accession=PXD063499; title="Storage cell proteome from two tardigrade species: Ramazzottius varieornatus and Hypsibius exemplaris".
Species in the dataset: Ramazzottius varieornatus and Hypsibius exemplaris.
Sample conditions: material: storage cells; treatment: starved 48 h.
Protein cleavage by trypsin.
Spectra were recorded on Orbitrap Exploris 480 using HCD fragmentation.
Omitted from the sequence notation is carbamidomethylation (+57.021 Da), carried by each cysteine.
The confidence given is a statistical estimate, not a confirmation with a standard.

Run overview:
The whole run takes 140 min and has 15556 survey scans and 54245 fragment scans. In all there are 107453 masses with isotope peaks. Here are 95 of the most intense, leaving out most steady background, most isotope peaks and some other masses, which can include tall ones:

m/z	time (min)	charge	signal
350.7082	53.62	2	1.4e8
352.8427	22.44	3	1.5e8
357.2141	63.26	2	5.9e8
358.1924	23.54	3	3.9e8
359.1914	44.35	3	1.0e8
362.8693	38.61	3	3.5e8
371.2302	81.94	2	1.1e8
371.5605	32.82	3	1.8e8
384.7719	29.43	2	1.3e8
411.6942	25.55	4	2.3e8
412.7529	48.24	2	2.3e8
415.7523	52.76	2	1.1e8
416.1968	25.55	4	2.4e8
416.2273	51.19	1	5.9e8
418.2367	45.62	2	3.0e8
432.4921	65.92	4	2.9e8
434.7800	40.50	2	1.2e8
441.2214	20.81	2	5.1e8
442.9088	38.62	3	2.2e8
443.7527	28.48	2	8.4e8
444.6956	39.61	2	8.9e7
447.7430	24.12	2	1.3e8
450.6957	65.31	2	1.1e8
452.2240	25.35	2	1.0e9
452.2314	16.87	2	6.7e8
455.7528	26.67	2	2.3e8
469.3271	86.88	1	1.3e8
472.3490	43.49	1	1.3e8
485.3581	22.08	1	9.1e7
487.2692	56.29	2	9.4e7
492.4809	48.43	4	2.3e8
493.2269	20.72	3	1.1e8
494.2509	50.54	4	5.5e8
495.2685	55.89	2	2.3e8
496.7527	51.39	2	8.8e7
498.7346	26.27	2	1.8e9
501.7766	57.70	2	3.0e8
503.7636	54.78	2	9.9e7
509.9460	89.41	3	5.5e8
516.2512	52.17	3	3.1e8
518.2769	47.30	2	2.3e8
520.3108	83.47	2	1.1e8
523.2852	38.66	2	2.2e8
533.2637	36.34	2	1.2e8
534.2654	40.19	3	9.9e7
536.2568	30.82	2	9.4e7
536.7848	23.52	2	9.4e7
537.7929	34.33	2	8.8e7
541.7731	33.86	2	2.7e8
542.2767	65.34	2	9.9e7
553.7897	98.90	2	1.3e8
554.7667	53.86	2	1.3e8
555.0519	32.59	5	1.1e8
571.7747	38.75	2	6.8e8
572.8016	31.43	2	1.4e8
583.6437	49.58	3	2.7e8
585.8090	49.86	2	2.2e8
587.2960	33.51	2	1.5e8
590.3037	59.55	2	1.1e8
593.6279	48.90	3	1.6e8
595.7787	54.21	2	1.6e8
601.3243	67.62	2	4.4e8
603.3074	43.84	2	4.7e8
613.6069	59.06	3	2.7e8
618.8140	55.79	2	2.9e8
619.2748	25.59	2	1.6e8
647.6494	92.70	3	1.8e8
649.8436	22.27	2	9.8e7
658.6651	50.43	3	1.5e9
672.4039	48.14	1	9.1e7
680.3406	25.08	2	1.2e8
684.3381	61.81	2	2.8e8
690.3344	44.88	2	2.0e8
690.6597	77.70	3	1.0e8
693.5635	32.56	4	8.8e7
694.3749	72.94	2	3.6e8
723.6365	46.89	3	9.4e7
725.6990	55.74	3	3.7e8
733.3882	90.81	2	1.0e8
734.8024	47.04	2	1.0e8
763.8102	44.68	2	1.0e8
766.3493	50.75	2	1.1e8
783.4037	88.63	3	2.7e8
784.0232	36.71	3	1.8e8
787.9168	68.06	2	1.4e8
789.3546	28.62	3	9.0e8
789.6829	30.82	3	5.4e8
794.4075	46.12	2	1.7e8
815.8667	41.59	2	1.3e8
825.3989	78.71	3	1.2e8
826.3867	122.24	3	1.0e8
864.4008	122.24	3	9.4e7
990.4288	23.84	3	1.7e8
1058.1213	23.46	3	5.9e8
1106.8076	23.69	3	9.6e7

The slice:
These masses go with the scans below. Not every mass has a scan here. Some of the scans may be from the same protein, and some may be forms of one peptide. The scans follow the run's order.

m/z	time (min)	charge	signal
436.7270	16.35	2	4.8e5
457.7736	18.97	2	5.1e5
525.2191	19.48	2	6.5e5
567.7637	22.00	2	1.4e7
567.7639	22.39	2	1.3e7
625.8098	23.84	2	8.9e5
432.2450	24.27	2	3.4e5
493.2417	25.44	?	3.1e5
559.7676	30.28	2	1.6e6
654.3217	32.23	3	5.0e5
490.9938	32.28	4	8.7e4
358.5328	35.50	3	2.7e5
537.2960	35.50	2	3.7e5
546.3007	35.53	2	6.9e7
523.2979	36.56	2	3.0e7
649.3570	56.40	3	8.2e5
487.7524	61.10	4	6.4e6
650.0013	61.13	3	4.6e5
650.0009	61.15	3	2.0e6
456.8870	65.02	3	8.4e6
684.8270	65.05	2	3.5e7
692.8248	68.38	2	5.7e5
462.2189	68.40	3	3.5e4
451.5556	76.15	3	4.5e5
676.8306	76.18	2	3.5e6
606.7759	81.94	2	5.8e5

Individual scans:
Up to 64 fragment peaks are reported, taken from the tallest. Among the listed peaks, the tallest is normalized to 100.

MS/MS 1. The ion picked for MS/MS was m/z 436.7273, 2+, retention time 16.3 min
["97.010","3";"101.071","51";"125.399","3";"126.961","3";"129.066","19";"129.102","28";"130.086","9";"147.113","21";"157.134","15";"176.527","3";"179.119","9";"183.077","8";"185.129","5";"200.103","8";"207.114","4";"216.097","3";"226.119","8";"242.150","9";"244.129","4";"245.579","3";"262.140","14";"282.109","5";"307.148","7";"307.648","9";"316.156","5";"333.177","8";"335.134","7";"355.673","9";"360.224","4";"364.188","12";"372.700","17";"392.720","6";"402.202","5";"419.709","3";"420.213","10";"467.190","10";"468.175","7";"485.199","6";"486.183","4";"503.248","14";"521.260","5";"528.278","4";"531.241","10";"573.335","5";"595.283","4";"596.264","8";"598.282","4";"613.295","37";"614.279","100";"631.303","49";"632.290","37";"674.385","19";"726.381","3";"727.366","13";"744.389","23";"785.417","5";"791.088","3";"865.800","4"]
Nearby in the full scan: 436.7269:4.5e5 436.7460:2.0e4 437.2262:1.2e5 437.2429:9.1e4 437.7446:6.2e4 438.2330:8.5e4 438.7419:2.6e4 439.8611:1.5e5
What it could be:
#1 GAIQT(-h2o)SADK [more likely than not, 65%]
#2 GAIQTS(-h2o)ADK [less likely, 20%]
Source protein: Cytosolic-abundant heat soluble protein 3 (CAHS3, J7M3T1)
Labelled peaks, taking the likeliest candidate: 147.113 y1 | 262.140 y2 | 333.177 y3 | 420.213 y4 | 503.248 y5 | 631.303 y6 | 316.156 y6++ | 744.389 y7 | 372.700 y7++ | 129.066 b2 | 242.150 b3 | 129.102 y1-H2O | 130.086 y1-NH3 | 244.129 y2-H2O | 402.202 y4-H2O | 613.295 y6-H2O | 614.279 y6-NH3 | 307.148 y6-H2O++ | 726.381 y7-H2O | 727.366 y7-NH3 | 364.188 y7-NH3++ | 101.071 a2 | 157.134 int AI-CO | 185.129 int AI

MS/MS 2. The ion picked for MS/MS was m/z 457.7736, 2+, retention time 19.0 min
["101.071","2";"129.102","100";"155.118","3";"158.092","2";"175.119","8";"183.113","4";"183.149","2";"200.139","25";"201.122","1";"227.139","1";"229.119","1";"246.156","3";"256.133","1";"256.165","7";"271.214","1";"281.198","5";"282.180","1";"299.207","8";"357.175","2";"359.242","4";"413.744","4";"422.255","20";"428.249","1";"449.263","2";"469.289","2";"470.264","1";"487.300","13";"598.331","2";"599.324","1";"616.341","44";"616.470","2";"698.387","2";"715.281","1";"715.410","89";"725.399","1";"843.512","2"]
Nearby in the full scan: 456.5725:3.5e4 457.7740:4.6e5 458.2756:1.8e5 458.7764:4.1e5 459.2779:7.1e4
What it could be:
#1 AKVEQLAR [almost certain, 99%]
Source protein: Cytosolic-abundant heat soluble protein 3 (CAHS3, J7M3T1)
Labelled peaks: 175.119 y1 | 246.156 y2 | 359.242 y3 | 487.300 y4 | 616.341 y5 | 715.410 y6 | 843.512 y7 | 422.255 y7++ | 200.139 b2 | 299.207 b3 | 428.249 b4 | 158.092 y1-NH3 | 469.289 y4-H2O | 598.331 y5-H2O | 698.387 y6-NH3 | 413.744 y7-NH3++ | 183.113 b2-NH3 | 281.198 b3-H2O | 282.180 b3-NH3 | 271.214 a3 | 449.263 p-NH3++ | 201.122 int VE-CO | 229.119 int VE | 357.175 int VEQ | 470.264 int VEQL | 101.071 immonium Q

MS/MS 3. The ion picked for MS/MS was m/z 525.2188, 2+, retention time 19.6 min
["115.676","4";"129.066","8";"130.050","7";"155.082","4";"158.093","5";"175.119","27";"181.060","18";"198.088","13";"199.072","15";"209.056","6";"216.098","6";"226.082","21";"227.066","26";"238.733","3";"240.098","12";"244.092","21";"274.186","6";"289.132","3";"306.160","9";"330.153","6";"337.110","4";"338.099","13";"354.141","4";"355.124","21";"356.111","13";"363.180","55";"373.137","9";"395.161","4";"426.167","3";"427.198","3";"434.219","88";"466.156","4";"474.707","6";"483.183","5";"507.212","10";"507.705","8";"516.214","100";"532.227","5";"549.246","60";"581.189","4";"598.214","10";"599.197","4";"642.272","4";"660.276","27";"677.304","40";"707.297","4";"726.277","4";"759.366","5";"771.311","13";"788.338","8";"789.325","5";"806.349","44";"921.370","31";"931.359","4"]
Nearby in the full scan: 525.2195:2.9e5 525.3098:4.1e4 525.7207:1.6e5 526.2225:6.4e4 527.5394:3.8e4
What it could be:
#1 QDEQDAGMR [almost certain, 99%]
Source protein: Cytosolic-abundant heat soluble protein 3 (CAHS3, J7M3T1)
Labelled peaks: 175.119 y1 | 306.160 y2 | 363.180 y3 | 434.219 y4 | 549.246 y5 | 677.304 y6 | 806.349 y7 | 921.370 y8 | 244.092 b2 | 373.137 b3 | 158.093 y1-NH3 | 289.132 y2-NH3 | 660.276 y6-NH3 | 330.153 y6-H2O++ | 788.338 y7-H2O | 789.325 y7-NH3 | 395.161 y7-NH3++ | 226.082 b2-H2O | 227.066 b2-NH3 | 355.124 b3-H2O | 356.111 b3-NH3 | 483.183 b4-H2O | 598.214 b5-H2O | 599.197 b5-NH3 | 726.277 b7-H2O | 216.098 a2 | 516.214 p-H2O++ | 129.066 int AG

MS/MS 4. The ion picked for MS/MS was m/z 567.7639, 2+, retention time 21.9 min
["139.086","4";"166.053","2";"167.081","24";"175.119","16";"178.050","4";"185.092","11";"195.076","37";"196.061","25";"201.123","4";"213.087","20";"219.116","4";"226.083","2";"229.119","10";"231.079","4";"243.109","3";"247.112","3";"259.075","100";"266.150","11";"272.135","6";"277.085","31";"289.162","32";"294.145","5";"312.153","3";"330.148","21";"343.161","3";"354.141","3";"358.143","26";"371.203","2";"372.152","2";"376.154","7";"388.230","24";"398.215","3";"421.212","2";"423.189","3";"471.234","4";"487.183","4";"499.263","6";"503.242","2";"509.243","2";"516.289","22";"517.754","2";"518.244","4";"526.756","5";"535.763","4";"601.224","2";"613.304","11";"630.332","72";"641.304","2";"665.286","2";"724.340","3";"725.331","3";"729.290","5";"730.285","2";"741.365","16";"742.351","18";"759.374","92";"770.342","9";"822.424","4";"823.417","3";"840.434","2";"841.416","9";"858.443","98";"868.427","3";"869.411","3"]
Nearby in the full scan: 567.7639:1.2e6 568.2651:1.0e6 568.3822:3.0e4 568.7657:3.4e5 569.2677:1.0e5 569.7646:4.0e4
What it could be:
#1 EM(ox)VENQVNR [almost certain, 99%]
Source protein: Cytosolic-abundant heat soluble protein 3 (CAHS3, J7M3T1)
Labelled peaks: 175.119 y1 | 289.162 y2 | 388.230 y3 | 516.289 y4 | 630.332 y5 | 759.374 y6 | 858.443 y7 | 503.242 y8++ | 277.085 b2 | 376.154 b3 | 272.135 y2-NH3 | 371.203 y3-NH3 | 499.263 y4-NH3 | 613.304 y5-NH3 | 741.365 y6-H2O | 742.351 y6-NH3 | 840.434 y7-H2O | 841.416 y7-NH3 | 421.212 y7-NH3++ | 213.087 b2-CH4SO | 259.075 b2-H2O | 312.153 b3-CH4SO | 358.143 b3-H2O | 487.183 b4-H2O | 601.224 b5-H2O | 729.290 b6-H2O | 535.763 p-CH4SO++ | 201.123 int VE-CO | 219.116 int M(ox)V-CO | 229.119 int VE | 243.109 int NQ | 247.112 int M(ox)V | 343.161 int VEN | 354.141 int ENQ-H2O | 372.152 int ENQ

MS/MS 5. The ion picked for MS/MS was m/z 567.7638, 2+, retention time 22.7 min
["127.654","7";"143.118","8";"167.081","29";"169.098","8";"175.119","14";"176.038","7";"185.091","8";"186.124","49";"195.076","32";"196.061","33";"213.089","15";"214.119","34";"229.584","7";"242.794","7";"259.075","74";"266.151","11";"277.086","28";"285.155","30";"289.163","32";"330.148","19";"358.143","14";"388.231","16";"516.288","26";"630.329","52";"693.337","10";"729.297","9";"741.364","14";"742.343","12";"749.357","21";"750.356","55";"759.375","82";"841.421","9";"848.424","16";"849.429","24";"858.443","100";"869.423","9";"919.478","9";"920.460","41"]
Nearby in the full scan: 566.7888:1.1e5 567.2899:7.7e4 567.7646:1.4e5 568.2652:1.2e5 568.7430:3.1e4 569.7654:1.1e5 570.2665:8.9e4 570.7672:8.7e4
Same precursor as scan 4. Shared peaks include that scan's b2, y1, y2, y3, y4, y5, y6 and y7.
What it could be:
#1 EM(ox)VENQVNR [almost certain, 99%]
Source protein: Cytosolic-abundant heat soluble protein 3 (CAHS3, J7M3T1)
Labelled peaks: 175.119 y1 | 289.163 y2 | 388.231 y3 | 516.288 y4 | 630.329 y5 | 759.375 y6 | 858.443 y7 | 277.086 b2 | 741.364 y6-H2O | 742.343 y6-NH3 | 841.421 y7-NH3 | 213.089 b2-CH4SO | 259.075 b2-H2O | 358.143 b3-H2O | 186.124 int VN-CO | 214.119 int VN

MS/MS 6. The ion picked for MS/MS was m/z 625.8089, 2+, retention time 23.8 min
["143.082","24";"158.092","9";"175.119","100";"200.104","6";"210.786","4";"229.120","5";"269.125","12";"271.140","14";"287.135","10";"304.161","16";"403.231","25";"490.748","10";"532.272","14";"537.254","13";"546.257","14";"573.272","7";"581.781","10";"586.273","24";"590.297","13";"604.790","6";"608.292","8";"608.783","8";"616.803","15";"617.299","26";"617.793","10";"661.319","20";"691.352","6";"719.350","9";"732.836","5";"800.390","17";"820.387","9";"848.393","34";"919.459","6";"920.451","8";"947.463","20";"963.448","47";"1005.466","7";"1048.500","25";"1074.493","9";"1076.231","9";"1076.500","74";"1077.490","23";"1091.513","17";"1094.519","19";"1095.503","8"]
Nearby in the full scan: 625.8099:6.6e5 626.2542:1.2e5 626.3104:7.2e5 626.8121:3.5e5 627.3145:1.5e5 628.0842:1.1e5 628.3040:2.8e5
What it could be:
#1 AAQYREEVER [almost certain, 99%]
Source protein: Cytosolic-abundant heat soluble protein 3 (CAHS3, J7M3T1)
Labelled peaks: 175.119 y1 | 304.161 y2 | 403.231 y3 | 532.272 y4 | 661.319 y5 | 490.748 y7++ | 143.082 b2 | 271.140 b3 | 590.297 b5 | 719.350 b6 | 848.393 b7 | 947.463 b8 | 1076.500 b9 | 158.092 y1-NH3 | 287.135 y2-NH3 | 800.390 y6-NH3 | 963.448 y7-NH3 | 1091.513 y8-NH3 | 546.257 y8-NH3++ | 581.781 y9-NH3++ | 573.272 b5-NH3 | 691.352 a6 | 919.459 a8 | 1048.500 a9 | 616.803 p-H2O++ | 617.299 p-NH3++ | 200.104 int AQ | 229.120 int EV

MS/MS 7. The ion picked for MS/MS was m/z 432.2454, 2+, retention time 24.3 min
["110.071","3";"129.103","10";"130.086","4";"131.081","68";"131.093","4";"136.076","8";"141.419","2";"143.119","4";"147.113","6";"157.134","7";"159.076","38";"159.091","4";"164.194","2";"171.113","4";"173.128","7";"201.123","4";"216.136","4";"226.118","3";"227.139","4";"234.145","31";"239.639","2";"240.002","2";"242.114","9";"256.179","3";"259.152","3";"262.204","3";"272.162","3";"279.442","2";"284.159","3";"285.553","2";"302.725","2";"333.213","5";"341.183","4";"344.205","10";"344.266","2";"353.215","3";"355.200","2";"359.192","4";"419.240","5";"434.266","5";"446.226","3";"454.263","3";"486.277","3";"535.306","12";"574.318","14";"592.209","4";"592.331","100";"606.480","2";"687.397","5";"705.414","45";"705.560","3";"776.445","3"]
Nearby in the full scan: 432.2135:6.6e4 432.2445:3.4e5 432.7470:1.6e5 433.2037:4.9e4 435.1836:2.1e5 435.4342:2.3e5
What it could be:
#1 SAIGTTVSK [almost certain, 99%]
Source protein: Cytosolic-abundant heat soluble protein 3 (CAHS3, J7M3T1)
Labelled peaks: 147.113 y1 | 234.145 y2 | 333.213 y3 | 434.266 y4 | 535.306 y5 | 592.331 y6 | 705.414 y7 | 353.215 y7++ | 776.445 y8 | 159.076 b2 | 272.162 b3 | 129.103 y1-H2O | 130.086 y1-NH3 | 216.136 y2-H2O | 259.152 y5-H2O++ | 574.318 y6-H2O | 687.397 y7-H2O | 344.205 y7-H2O++ | 131.081 a2 | 143.119 int IG-CO | 171.113 int IG | 173.128 int TV-CO | 201.123 int TV | 359.192 int GTTV

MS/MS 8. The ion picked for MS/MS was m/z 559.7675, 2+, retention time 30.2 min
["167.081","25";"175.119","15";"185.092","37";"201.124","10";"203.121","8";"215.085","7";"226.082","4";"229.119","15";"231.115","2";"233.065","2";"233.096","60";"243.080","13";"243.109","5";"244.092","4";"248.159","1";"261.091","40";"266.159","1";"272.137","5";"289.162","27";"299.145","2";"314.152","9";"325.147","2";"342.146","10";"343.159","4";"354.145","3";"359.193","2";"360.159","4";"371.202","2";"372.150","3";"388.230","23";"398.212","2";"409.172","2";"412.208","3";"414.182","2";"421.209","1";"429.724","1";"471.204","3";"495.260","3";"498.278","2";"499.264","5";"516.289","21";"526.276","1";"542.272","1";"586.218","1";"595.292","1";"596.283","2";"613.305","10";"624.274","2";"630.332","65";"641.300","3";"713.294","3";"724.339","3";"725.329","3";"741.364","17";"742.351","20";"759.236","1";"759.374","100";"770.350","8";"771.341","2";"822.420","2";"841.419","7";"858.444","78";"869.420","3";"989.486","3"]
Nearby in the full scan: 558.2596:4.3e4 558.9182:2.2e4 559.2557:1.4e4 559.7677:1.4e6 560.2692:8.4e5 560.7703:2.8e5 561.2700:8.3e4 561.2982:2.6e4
Relative to scan 5, the neutral mass is about 15.99 Da lighter. Shared peaks include that scan's y1, y2, y3, y4, y5, y6 and y7. Shifted by that mass: scan 5's b2 to 261.091.
What it could be:
#1 EMVENQVNR [almost certain, 99%]
Source protein: Cytosolic-abundant heat soluble protein 3 (CAHS3, J7M3T1)
Labelled peaks: 175.119 y1 | 289.162 y2 | 388.230 y3 | 516.289 y4 | 630.332 y5 | 759.374 y6 | 858.444 y7 | 429.724 y7++ | 989.486 y8 | 261.091 b2 | 360.159 b3 | 272.137 y2-NH3 | 371.202 y3-NH3 | 498.278 y4-H2O | 499.264 y4-NH3 | 613.305 y5-NH3 | 741.364 y6-H2O | 742.351 y6-NH3 | 841.419 y7-NH3 | 421.209 y7-NH3++ | 243.080 b2-H2O | 342.146 b3-H2O | 586.218 b5-NH3 | 713.294 b6-H2O | 233.096 a2 | 201.124 int VE-CO | 203.121 int MV-CO | 226.082 int EN-H2O | 229.119 int VE | 231.115 int MV | 243.109 int NQ | 244.092 int EN | 343.159 int VEN | 372.150 int ENQ

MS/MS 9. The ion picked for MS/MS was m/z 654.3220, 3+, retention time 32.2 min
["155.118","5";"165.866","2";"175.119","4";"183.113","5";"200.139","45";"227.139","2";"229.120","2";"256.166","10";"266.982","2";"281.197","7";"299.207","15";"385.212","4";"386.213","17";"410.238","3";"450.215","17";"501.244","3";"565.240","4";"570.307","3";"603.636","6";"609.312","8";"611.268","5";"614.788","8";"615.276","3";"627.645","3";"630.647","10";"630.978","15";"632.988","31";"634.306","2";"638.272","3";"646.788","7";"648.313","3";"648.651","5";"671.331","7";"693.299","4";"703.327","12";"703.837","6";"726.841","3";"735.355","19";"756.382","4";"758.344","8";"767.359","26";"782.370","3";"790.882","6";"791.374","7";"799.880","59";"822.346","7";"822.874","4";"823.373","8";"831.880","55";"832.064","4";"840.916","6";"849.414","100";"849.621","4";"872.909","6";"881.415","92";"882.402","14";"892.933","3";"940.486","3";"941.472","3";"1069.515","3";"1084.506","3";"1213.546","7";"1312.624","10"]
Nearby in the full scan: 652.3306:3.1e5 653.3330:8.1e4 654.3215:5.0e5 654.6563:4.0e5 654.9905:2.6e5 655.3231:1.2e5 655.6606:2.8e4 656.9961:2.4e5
Compared with scan 2, the neutral mass is about 1046.41 Da heavier. The peaks in common include scan 2's b2, b3 and y1.
What it could be:
#1 AKVEQLARQDEQDAGM(ox)R [almost certain, 99%]
Source protein: Cytosolic-abundant heat soluble protein 3 (CAHS3, J7M3T1)
Labelled peaks: 175.119 y1 | 450.215 y4 | 565.240 y5 | 693.299 y6 | 822.346 y7 | 611.268 y10++ | 646.788 y11++ | 703.327 y12++ | 767.359 y13++ | 831.880 y14++ | 881.415 y15++ | 630.647 y16+++ | 200.139 b2 | 299.207 b3 | 570.307 b10++ | 756.382 b13++ | 386.213 y4-CH4SO | 501.244 y5-CH4SO | 614.788 y11-CH4SO++ | 638.272 y11-NH3++ | 671.331 y12-CH4SO++ | 735.355 y13-CH4SO++ | 758.344 y13-H2O++ | 799.880 y14-CH4SO++ | 822.874 y14-H2O++ | 823.373 y14-NH3++ | 849.414 y15-CH4SO++ | 872.909 y15-NH3++ | 183.113 b2-NH3 | 281.197 b3-H2O | 410.238 b4-H2O | 632.988 p-CH4SO+++ | 648.313 p-H2O+++ | 648.651 p-NH3+++ | 229.120 int VE | 630.978 y16+++ isotope

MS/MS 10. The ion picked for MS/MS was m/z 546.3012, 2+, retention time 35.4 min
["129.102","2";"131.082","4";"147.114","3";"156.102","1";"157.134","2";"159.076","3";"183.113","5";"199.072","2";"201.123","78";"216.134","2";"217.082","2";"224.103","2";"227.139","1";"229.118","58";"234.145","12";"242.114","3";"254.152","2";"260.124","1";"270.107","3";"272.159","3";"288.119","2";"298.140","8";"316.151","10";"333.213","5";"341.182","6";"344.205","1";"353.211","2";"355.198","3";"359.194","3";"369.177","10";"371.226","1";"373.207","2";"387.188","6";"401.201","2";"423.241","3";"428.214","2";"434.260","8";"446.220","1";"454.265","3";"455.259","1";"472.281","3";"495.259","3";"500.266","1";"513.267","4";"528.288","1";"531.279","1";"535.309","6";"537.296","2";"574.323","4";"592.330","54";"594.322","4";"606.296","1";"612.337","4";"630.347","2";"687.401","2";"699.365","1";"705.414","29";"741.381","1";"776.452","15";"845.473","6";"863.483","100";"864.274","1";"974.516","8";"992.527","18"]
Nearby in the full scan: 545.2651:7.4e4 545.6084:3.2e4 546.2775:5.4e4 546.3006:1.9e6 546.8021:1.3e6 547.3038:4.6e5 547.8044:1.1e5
Compared with scan 7, the neutral mass is about 228.11 Da heavier. Recurring here: scan 7's y2, y3, y4, y5, y6, y7, y7++ and y8. Shifted by that mass: that scan's b2 to 387.188 (b4 here).
What it could be:
#1 VESAIGTTVSK [almost certain, 99%]
Source protein: Cytosolic-abundant heat soluble protein 3 (CAHS3, J7M3T1)
Labelled peaks: 147.114 y1 | 234.145 y2 | 333.213 y3 | 434.260 y4 | 535.309 y5 | 592.330 y6 | 705.414 y7 | 353.211 y7++ | 776.452 y8 | 863.483 y9 | 992.527 y10 | 229.118 b2 | 316.151 b3 | 387.188 b4 | 129.102 y1-H2O | 216.134 y2-H2O | 574.323 y6-H2O | 687.401 y7-H2O | 344.205 y7-H2O++ | 845.473 y9-H2O | 423.241 y9-H2O++ | 974.516 y10-H2O | 298.140 b3-H2O | 369.177 b4-H2O | 741.381 b8-H2O | 201.123 a2 | 359.194 a4 | 537.296 p-H2O++ | 131.082 int SA-CO | 159.076 int SA | 199.072 int ES-H2O | 217.082 int ES | 242.114 int GTT-H2O | 254.152 int SAI-H2O | 260.124 int GTT | 270.107 int ESA-H2O | 272.159 int SAI | 288.119 int ESA | 373.207 int IGTT | 401.201 int ESAI

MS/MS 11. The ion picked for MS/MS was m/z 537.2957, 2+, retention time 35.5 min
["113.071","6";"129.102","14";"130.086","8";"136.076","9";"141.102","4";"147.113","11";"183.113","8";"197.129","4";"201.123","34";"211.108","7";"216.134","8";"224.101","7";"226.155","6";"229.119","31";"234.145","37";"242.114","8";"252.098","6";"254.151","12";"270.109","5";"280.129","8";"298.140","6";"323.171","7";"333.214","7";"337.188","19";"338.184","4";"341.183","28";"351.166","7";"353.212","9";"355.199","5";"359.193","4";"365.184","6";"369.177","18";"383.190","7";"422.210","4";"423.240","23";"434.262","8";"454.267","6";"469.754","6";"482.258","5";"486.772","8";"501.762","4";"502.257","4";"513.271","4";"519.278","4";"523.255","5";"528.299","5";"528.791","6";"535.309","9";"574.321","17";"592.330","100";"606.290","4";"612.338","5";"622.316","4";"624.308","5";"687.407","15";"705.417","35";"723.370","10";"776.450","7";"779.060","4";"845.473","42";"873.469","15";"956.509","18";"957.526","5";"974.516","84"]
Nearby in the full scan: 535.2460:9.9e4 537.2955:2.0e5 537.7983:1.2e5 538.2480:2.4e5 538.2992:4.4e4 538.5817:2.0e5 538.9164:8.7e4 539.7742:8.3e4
Compared with scan 10, this peptide measures about 18.01 Da lighter. Recurring here: scan 10's y2, y3, y4, y5, y6, y7, y7++ and y8. Shifted by that mass: that scan's b3 to 298.140, b4 to 369.177, y9 to 845.473, y10 to 974.516.
What it could be:
#1 VES(-h2o)AIGTTVSK [highly likely, 90%]
Source protein: Cytosolic-abundant heat soluble protein 3 (CAHS3, J7M3T1)
Labelled peaks: 147.113 y1 | 234.145 y2 | 333.214 y3 | 434.262 y4 | 535.309 y5 | 592.330 y6 | 705.417 y7 | 353.212 y7++ | 776.450 y8 | 845.473 y9 | 423.240 y9++ | 974.516 y10 | 229.119 b2 | 298.140 b3 | 369.177 b4 | 482.258 b5 | 129.102 y1-H2O | 130.086 y1-NH3 | 216.134 y2-H2O | 574.321 y6-H2O | 687.407 y7-H2O | 956.509 y10-H2O | 211.108 b2-H2O | 280.129 b3-H2O | 351.166 b4-H2O | 622.316 b7-H2O | 723.370 b8-H2O | 201.123 a2 | 341.183 a4 | 454.267 a5 | 252.098 int ES(-h2o)A-H2O | 254.151 int S(-h2o)AI | 270.109 int ES(-h2o)A | 359.193 int GTTV | 383.190 int ES(-h2o)AI

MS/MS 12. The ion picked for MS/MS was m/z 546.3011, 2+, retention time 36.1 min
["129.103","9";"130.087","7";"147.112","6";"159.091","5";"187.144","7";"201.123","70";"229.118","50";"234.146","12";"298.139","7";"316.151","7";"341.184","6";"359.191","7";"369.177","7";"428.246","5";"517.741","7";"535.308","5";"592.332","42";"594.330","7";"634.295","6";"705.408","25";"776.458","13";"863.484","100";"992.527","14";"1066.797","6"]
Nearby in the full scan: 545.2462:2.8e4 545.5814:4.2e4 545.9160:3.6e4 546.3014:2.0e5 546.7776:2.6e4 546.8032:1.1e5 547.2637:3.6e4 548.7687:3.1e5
Same precursor as scan 10. Shared peaks include scan 10's y1, y2, y5, y6, y7, y8, y9 and y10.
What it could be:
#1 VESAIGTTVSK [almost certain, 99%]
Source protein: Cytosolic-abundant heat soluble protein 3 (CAHS3, J7M3T1)
Labelled peaks: 147.112 y1 | 234.146 y2 | 535.308 y5 | 592.332 y6 | 705.408 y7 | 776.458 y8 | 863.484 y9 | 992.527 y10 | 229.118 b2 | 316.151 b3 | 129.103 y1-H2O | 130.087 y1-NH3 | 298.139 b3-H2O | 369.177 b4-H2O | 201.123 a2 | 359.191 int GTTV

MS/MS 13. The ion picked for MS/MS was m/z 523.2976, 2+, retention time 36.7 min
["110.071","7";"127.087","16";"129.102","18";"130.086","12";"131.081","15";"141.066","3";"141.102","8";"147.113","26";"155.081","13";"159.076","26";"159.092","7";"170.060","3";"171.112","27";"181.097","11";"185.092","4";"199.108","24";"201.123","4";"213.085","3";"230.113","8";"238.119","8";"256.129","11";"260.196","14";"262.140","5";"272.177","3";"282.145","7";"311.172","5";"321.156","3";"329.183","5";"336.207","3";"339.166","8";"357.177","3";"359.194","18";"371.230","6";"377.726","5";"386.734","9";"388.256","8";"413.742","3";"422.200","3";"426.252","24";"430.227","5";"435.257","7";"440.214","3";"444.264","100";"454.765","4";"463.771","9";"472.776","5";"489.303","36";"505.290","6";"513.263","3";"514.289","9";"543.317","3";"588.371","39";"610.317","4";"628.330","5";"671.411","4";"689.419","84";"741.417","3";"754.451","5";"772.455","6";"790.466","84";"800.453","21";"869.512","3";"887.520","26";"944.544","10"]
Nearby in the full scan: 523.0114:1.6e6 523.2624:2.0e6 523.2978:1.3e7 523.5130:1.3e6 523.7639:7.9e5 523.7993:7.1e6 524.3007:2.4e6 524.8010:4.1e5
What it could be:
#1 TGPTTVTQIK [almost certain, 99%]
Source protein: Cytosolic-abundant heat soluble protein 3 (CAHS3, J7M3T1)
Labelled peaks: 147.113 y1 | 260.196 y2 | 388.256 y3 | 489.303 y4 | 588.371 y5 | 689.419 y6 | 790.466 y7 | 887.520 y8 | 444.264 y8++ | 944.544 y9 | 472.776 y9++ | 159.076 b2 | 256.129 b3 | 357.177 b4 | 129.102 y1-H2O | 130.086 y1-NH3 | 371.230 y3-NH3 | 671.411 y6-H2O | 336.207 y6-H2O++ | 772.455 y7-H2O | 386.734 y7-H2O++ | 869.512 y8-H2O | 435.257 y8-H2O++ | 463.771 y9-H2O++ | 141.066 b2-H2O | 238.119 b3-H2O | 339.166 b4-H2O | 440.214 b5-H2O | 131.081 a2 | 329.183 a4 | 514.289 p-H2O++ | 127.087 int GP-CO | 155.081 int GP | 171.112 int PT-CO | 181.097 int PT-H2O | 199.108 int PT | 201.123 int TV | 230.113 int TQ | 430.227 int TVTQ | 628.330 int PTTVTQ

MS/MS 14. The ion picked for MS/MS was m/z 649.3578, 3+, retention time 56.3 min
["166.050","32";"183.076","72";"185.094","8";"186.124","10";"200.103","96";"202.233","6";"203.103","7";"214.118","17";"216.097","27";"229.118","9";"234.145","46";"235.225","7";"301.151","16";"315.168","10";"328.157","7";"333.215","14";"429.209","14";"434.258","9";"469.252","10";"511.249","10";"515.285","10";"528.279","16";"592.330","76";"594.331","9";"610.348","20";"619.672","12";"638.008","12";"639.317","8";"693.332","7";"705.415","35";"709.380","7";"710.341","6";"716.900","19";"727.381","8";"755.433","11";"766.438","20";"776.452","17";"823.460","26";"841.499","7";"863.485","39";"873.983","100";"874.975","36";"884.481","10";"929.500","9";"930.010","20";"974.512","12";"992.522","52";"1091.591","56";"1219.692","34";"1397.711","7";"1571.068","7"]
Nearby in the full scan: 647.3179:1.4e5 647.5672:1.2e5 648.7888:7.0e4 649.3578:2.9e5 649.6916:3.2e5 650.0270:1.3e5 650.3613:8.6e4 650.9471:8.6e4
Relative to scan 10, the neutral mass is about 854.46 Da heavier. Shared peaks include scan 10's y2, y3, y4, y6, y7, y8, y9 and y10.
What it could be:
#1 AQTNVNVKVESAIGTTVSK [almost certain, 99%]
Source protein: Cytosolic-abundant heat soluble protein 3 (CAHS3, J7M3T1)
Labelled peaks: 234.145 y2 | 333.215 y3 | 434.258 y4 | 592.330 y6 | 705.415 y7 | 776.452 y8 | 863.485 y9 | 992.522 y10 | 1091.591 y11 | 1219.692 y12 | 610.348 y12++ | 716.900 y14++ | 766.438 y15++ | 823.460 y16++ | 873.983 y17++ | 200.103 b2 | 301.151 b3 | 974.512 y10-H2O | 929.500 y18-NH3++ | 183.076 b2-NH3 | 710.341 b7-NH3 | 185.094 int TT-H2O | 186.124 int NV-CO | 203.103 int TT | 214.118 int NV | 216.097 int TN | 229.118 int VE | 315.168 int TNV | 429.209 int TNVN

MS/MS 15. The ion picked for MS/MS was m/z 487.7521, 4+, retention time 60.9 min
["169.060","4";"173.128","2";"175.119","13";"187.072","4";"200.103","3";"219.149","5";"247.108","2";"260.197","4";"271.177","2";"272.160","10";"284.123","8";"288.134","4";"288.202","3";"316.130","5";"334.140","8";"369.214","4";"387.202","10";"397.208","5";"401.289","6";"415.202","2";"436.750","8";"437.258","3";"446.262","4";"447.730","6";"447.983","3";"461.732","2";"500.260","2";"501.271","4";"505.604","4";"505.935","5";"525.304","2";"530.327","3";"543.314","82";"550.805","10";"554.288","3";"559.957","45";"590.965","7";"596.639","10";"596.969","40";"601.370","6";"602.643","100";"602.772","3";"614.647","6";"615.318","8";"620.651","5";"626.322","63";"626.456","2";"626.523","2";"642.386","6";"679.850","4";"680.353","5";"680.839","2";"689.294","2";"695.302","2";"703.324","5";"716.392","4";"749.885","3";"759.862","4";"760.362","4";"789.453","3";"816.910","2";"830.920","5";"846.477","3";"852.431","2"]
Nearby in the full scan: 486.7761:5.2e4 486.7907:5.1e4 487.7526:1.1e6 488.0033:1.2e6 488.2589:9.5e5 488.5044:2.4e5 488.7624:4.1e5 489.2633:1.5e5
What it could be:
#1 AAQYREEVERDAELIR [almost certain, 99%]
Source protein: Cytosolic-abundant heat soluble protein 3 (CAHS3, J7M3T1)
Labelled peaks: 175.119 y1 | 288.202 y2 | 401.289 y3 | 530.327 y4 | 601.370 y5 | 716.392 y6 | 436.750 y7++ | 501.271 y8++ | 550.805 y9++ | 615.318 y10++ | 679.850 y11++ | 505.604 y12+++ | 559.957 y13+++ | 602.643 y14+++ | 626.322 y15+++ | 271.177 y2-NH3 | 830.920 y13-NH3++ | 187.072 int DA | 200.103 int AQ | 505.935 y12+++ isotope | 680.353 y11++ isotope

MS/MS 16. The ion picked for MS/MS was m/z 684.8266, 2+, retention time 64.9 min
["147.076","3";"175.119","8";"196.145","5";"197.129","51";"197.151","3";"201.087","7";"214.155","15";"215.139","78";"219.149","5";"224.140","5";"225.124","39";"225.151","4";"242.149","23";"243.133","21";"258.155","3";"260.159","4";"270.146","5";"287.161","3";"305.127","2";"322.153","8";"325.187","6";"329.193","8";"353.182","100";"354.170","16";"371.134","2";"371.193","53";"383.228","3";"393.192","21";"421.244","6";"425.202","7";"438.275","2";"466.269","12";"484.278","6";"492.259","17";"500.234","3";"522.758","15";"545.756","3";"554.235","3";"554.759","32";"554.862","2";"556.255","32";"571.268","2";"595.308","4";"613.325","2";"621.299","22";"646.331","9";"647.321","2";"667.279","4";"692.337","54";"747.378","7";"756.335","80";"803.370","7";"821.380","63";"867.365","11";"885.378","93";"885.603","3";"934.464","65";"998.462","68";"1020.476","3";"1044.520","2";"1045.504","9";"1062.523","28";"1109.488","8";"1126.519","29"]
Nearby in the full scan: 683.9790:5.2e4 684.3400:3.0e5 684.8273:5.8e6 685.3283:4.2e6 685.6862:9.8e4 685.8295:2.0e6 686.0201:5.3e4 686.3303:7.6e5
What it could be:
#1 EIQLEAEYAM(ox)R [almost certain, 99%]
Source protein: Cytosolic-abundant heat soluble protein 3 (CAHS3, J7M3T1)
Labelled peaks: 175.119 y1 | 322.153 y2 | 393.192 y3 | 556.255 y4 | 756.335 y6 | 885.378 y7 | 998.462 y8 | 1126.519 y9 | 243.133 b2 | 371.193 b3 | 484.278 b4 | 613.325 b5 | 258.155 y2-CH4SO | 305.127 y2-NH3 | 329.193 y3-CH4SO | 492.259 y4-CH4SO | 621.299 y5-CH4SO | 692.337 y6-CH4SO | 821.380 y7-CH4SO | 867.365 y7-H2O | 934.464 y8-CH4SO | 1062.523 y9-CH4SO | 1109.488 y9-NH3 | 554.759 y9-H2O++ | 225.124 b2-H2O | 353.182 b3-H2O | 354.170 b3-NH3 | 466.269 b4-H2O | 595.308 b5-H2O | 215.139 a2 | 201.087 int EA | 214.155 int IQ-CO | 242.149 int IQ

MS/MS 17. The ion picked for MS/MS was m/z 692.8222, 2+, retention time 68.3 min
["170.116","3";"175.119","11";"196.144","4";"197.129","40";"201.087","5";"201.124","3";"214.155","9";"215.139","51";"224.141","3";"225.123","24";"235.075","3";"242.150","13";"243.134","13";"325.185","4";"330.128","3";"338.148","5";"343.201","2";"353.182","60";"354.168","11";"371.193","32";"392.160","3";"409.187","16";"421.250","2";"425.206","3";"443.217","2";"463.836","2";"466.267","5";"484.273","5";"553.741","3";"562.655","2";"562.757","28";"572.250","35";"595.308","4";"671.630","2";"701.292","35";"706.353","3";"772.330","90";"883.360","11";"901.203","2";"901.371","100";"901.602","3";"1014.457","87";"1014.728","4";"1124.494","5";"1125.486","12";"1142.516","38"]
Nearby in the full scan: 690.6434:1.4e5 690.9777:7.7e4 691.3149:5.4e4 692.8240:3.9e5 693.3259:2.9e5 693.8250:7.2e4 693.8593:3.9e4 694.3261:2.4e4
Relative to scan 16, the neutral mass is about 15.99 Da heavier. Recurring here: scan 16's b2, b3, b4 and y1. Shifted by that mass: that scan's y2 to 338.148, y3 to 409.187, y4 to 572.250, y6 to 772.330, y7 to 901.371.
What it could be:
#1 EIQLEAEYAM(diox)R [highly likely, 90%]
Source protein: Cytosolic-abundant heat soluble protein 3 (CAHS3, J7M3T1)
Labelled peaks: 175.119 y1 | 338.148 y2 | 409.187 y3 | 572.250 y4 | 701.292 y5 | 772.330 y6 | 901.371 y7 | 1014.457 y8 | 1142.516 y9 | 243.134 b2 | 371.193 b3 | 484.273 b4 | 392.160 y3-NH3 | 883.360 y7-H2O | 1125.486 y9-NH3 | 562.757 y9-H2O++ | 225.123 b2-H2O | 353.182 b3-H2O | 354.168 b3-NH3 | 466.267 b4-H2O | 595.308 b5-H2O | 215.139 a2 | 343.201 a3 | 201.087 int EA | 214.155 int IQ-CO | 235.075 int AM(diox) | 242.150 int IQ | 330.128 int EAE | 443.217 int LEAE

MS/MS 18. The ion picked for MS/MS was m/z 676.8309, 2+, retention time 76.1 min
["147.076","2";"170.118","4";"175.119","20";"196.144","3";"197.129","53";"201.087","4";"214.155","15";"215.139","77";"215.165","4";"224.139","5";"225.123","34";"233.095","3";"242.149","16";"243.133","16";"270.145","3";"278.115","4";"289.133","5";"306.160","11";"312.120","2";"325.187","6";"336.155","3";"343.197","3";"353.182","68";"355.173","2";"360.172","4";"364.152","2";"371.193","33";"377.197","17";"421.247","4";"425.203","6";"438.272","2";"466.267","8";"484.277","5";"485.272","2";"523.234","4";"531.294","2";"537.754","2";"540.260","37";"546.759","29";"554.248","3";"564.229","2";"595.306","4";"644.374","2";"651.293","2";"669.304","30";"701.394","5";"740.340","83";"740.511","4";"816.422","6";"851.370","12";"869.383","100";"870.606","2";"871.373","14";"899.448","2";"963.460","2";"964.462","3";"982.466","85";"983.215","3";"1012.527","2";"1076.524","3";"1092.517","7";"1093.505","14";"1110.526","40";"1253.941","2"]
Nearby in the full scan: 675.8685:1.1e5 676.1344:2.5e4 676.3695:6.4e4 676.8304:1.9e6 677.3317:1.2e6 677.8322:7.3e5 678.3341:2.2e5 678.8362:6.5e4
Against scan 16, the neutral mass is about 15.99 Da lighter. The peaks in common include scan 16's b2, b3, b4 and y1. Moved by the same mass: that scan's y2 to 306.160, y3 to 377.197, y4 to 540.260, y6 to 740.340, y7 to 869.383.
What it could be:
#1 EIQLEAEYAMR [almost certain, 99%]
Source protein: Cytosolic-abundant heat soluble protein 3 (CAHS3, J7M3T1)
Labelled peaks: 175.119 y1 | 306.160 y2 | 377.197 y3 | 540.260 y4 | 669.304 y5 | 740.340 y6 | 869.383 y7 | 982.466 y8 | 1110.526 y9 | 243.133 b2 | 371.193 b3 | 484.277 b4 | 289.133 y2-NH3 | 360.172 y3-NH3 | 523.234 y4-NH3 | 651.293 y5-H2O | 851.370 y7-H2O | 964.462 y8-H2O | 1092.517 y9-H2O | 1093.505 y9-NH3 | 546.759 y9-H2O++ | 225.123 b2-H2O | 353.182 b3-H2O | 466.267 b4-H2O | 595.306 b5-H2O | 215.139 a2 | 343.197 a3 | 201.087 int EA | 214.155 int IQ-CO | 242.149 int IQ | 364.152 int AEY

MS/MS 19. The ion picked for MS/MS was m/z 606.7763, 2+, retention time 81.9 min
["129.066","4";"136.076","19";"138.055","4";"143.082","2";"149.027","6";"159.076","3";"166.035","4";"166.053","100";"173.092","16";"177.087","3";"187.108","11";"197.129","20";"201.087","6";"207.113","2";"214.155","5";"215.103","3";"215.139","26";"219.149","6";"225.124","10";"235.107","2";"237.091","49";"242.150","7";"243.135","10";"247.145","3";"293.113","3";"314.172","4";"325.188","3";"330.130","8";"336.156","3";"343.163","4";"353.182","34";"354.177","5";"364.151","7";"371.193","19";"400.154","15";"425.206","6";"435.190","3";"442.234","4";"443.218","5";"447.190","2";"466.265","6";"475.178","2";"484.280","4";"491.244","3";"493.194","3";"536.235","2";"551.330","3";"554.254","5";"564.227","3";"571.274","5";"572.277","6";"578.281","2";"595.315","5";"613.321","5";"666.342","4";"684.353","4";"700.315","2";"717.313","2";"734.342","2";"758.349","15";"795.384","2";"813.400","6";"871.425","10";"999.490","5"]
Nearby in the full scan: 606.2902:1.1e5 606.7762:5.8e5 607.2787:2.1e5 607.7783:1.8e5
Against scan 16, this peptide measures about 156.10 Da lighter. Shared peaks include that scan's b2, b3, b4 and b5. Moved by the same mass: that scan's y2 to 166.053 (y1 here), y3 to 237.091 (y2 here), y4 to 400.154 (y3 here).
What it could be:
#1 EIQLEAEYAM(ox) [almost certain, 99%]
Source protein: Cytosolic-abundant heat soluble protein 3 (CAHS3, J7M3T1)
Labelled peaks: 166.053 y1 | 237.091 y2 | 400.154 y3 | 243.135 b2 | 371.193 b3 | 484.280 b4 | 613.321 b5 | 684.353 b6 | 813.400 b7 | 173.092 y2-CH4SO | 336.156 y3-CH4SO | 536.235 y5-CH4SO | 225.124 b2-H2O | 353.182 b3-H2O | 466.265 b4-H2O | 595.315 b5-H2O | 666.342 b6-H2O | 795.384 b7-H2O | 215.139 a2 | 201.087 int EA | 207.113 int YA-CO | 214.155 int IQ-CO | 235.107 int YA | 242.150 int IQ | 293.113 int EY | 314.172 int LEA | 330.130 int EAE | 364.151 int AEY | 435.190 int AEYA | 493.194 int EAEY | 136.076 immonium Y

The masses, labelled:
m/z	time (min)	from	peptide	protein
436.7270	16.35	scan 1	GAIQT(-h2o)SADK (site uncertain)	CAHS3
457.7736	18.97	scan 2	AKVEQLAR	CAHS3
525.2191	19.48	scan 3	QDEQDAGMR	CAHS3
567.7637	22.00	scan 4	EM(ox)VENQVNR	CAHS3
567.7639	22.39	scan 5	EM(ox)VENQVNR	CAHS3
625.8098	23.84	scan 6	AAQYREEVER	CAHS3
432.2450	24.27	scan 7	SAIGTTVSK	CAHS3
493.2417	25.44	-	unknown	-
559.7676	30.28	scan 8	EMVENQVNR	CAHS3
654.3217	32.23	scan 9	AKVEQLARQDEQDAGM(ox)R	CAHS3
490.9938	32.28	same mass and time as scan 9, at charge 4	AKVEQLARQDEQDAGM(ox)R	CAHS3
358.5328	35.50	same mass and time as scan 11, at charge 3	VES(-h2o)AIGTTVSK	CAHS3
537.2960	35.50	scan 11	VES(-h2o)AIGTTVSK	CAHS3
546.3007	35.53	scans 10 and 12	VESAIGTTVSK	CAHS3
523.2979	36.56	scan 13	TGPTTVTQIK	CAHS3
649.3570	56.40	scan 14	AQTNVNVKVESAIGTTVSK	CAHS3
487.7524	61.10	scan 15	AAQYREEVERDAELIR	CAHS3
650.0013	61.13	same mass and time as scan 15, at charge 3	AAQYREEVERDAELIR	CAHS3
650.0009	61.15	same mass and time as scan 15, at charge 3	AAQYREEVERDAELIR	CAHS3
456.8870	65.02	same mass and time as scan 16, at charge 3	EIQLEAEYAM(ox)R	CAHS3
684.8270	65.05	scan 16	EIQLEAEYAM(ox)R	CAHS3
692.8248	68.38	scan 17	EIQLEAEYAM(diox)R	CAHS3
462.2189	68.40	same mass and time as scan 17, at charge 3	EIQLEAEYAM(diox)R	CAHS3
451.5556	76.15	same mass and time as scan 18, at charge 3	EIQLEAEYAMR	CAHS3
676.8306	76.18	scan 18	EIQLEAEYAMR	CAHS3
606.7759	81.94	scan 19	EIQLEAEYAM(ox)	CAHS3

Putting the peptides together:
- Scans 1, 2, 3, 4, 5, 6, 7, 8, 9, 10, 11, 12, 13, 14, 15, 16, 17, 18 and 19: 13 peptides of Cytosolic-abundant heat soluble protein 3 (CAHS3, J7M3T1). These scans cover residues 164-196, 212-220, 224-234, 252-279 and 285-294 of its 303 residues.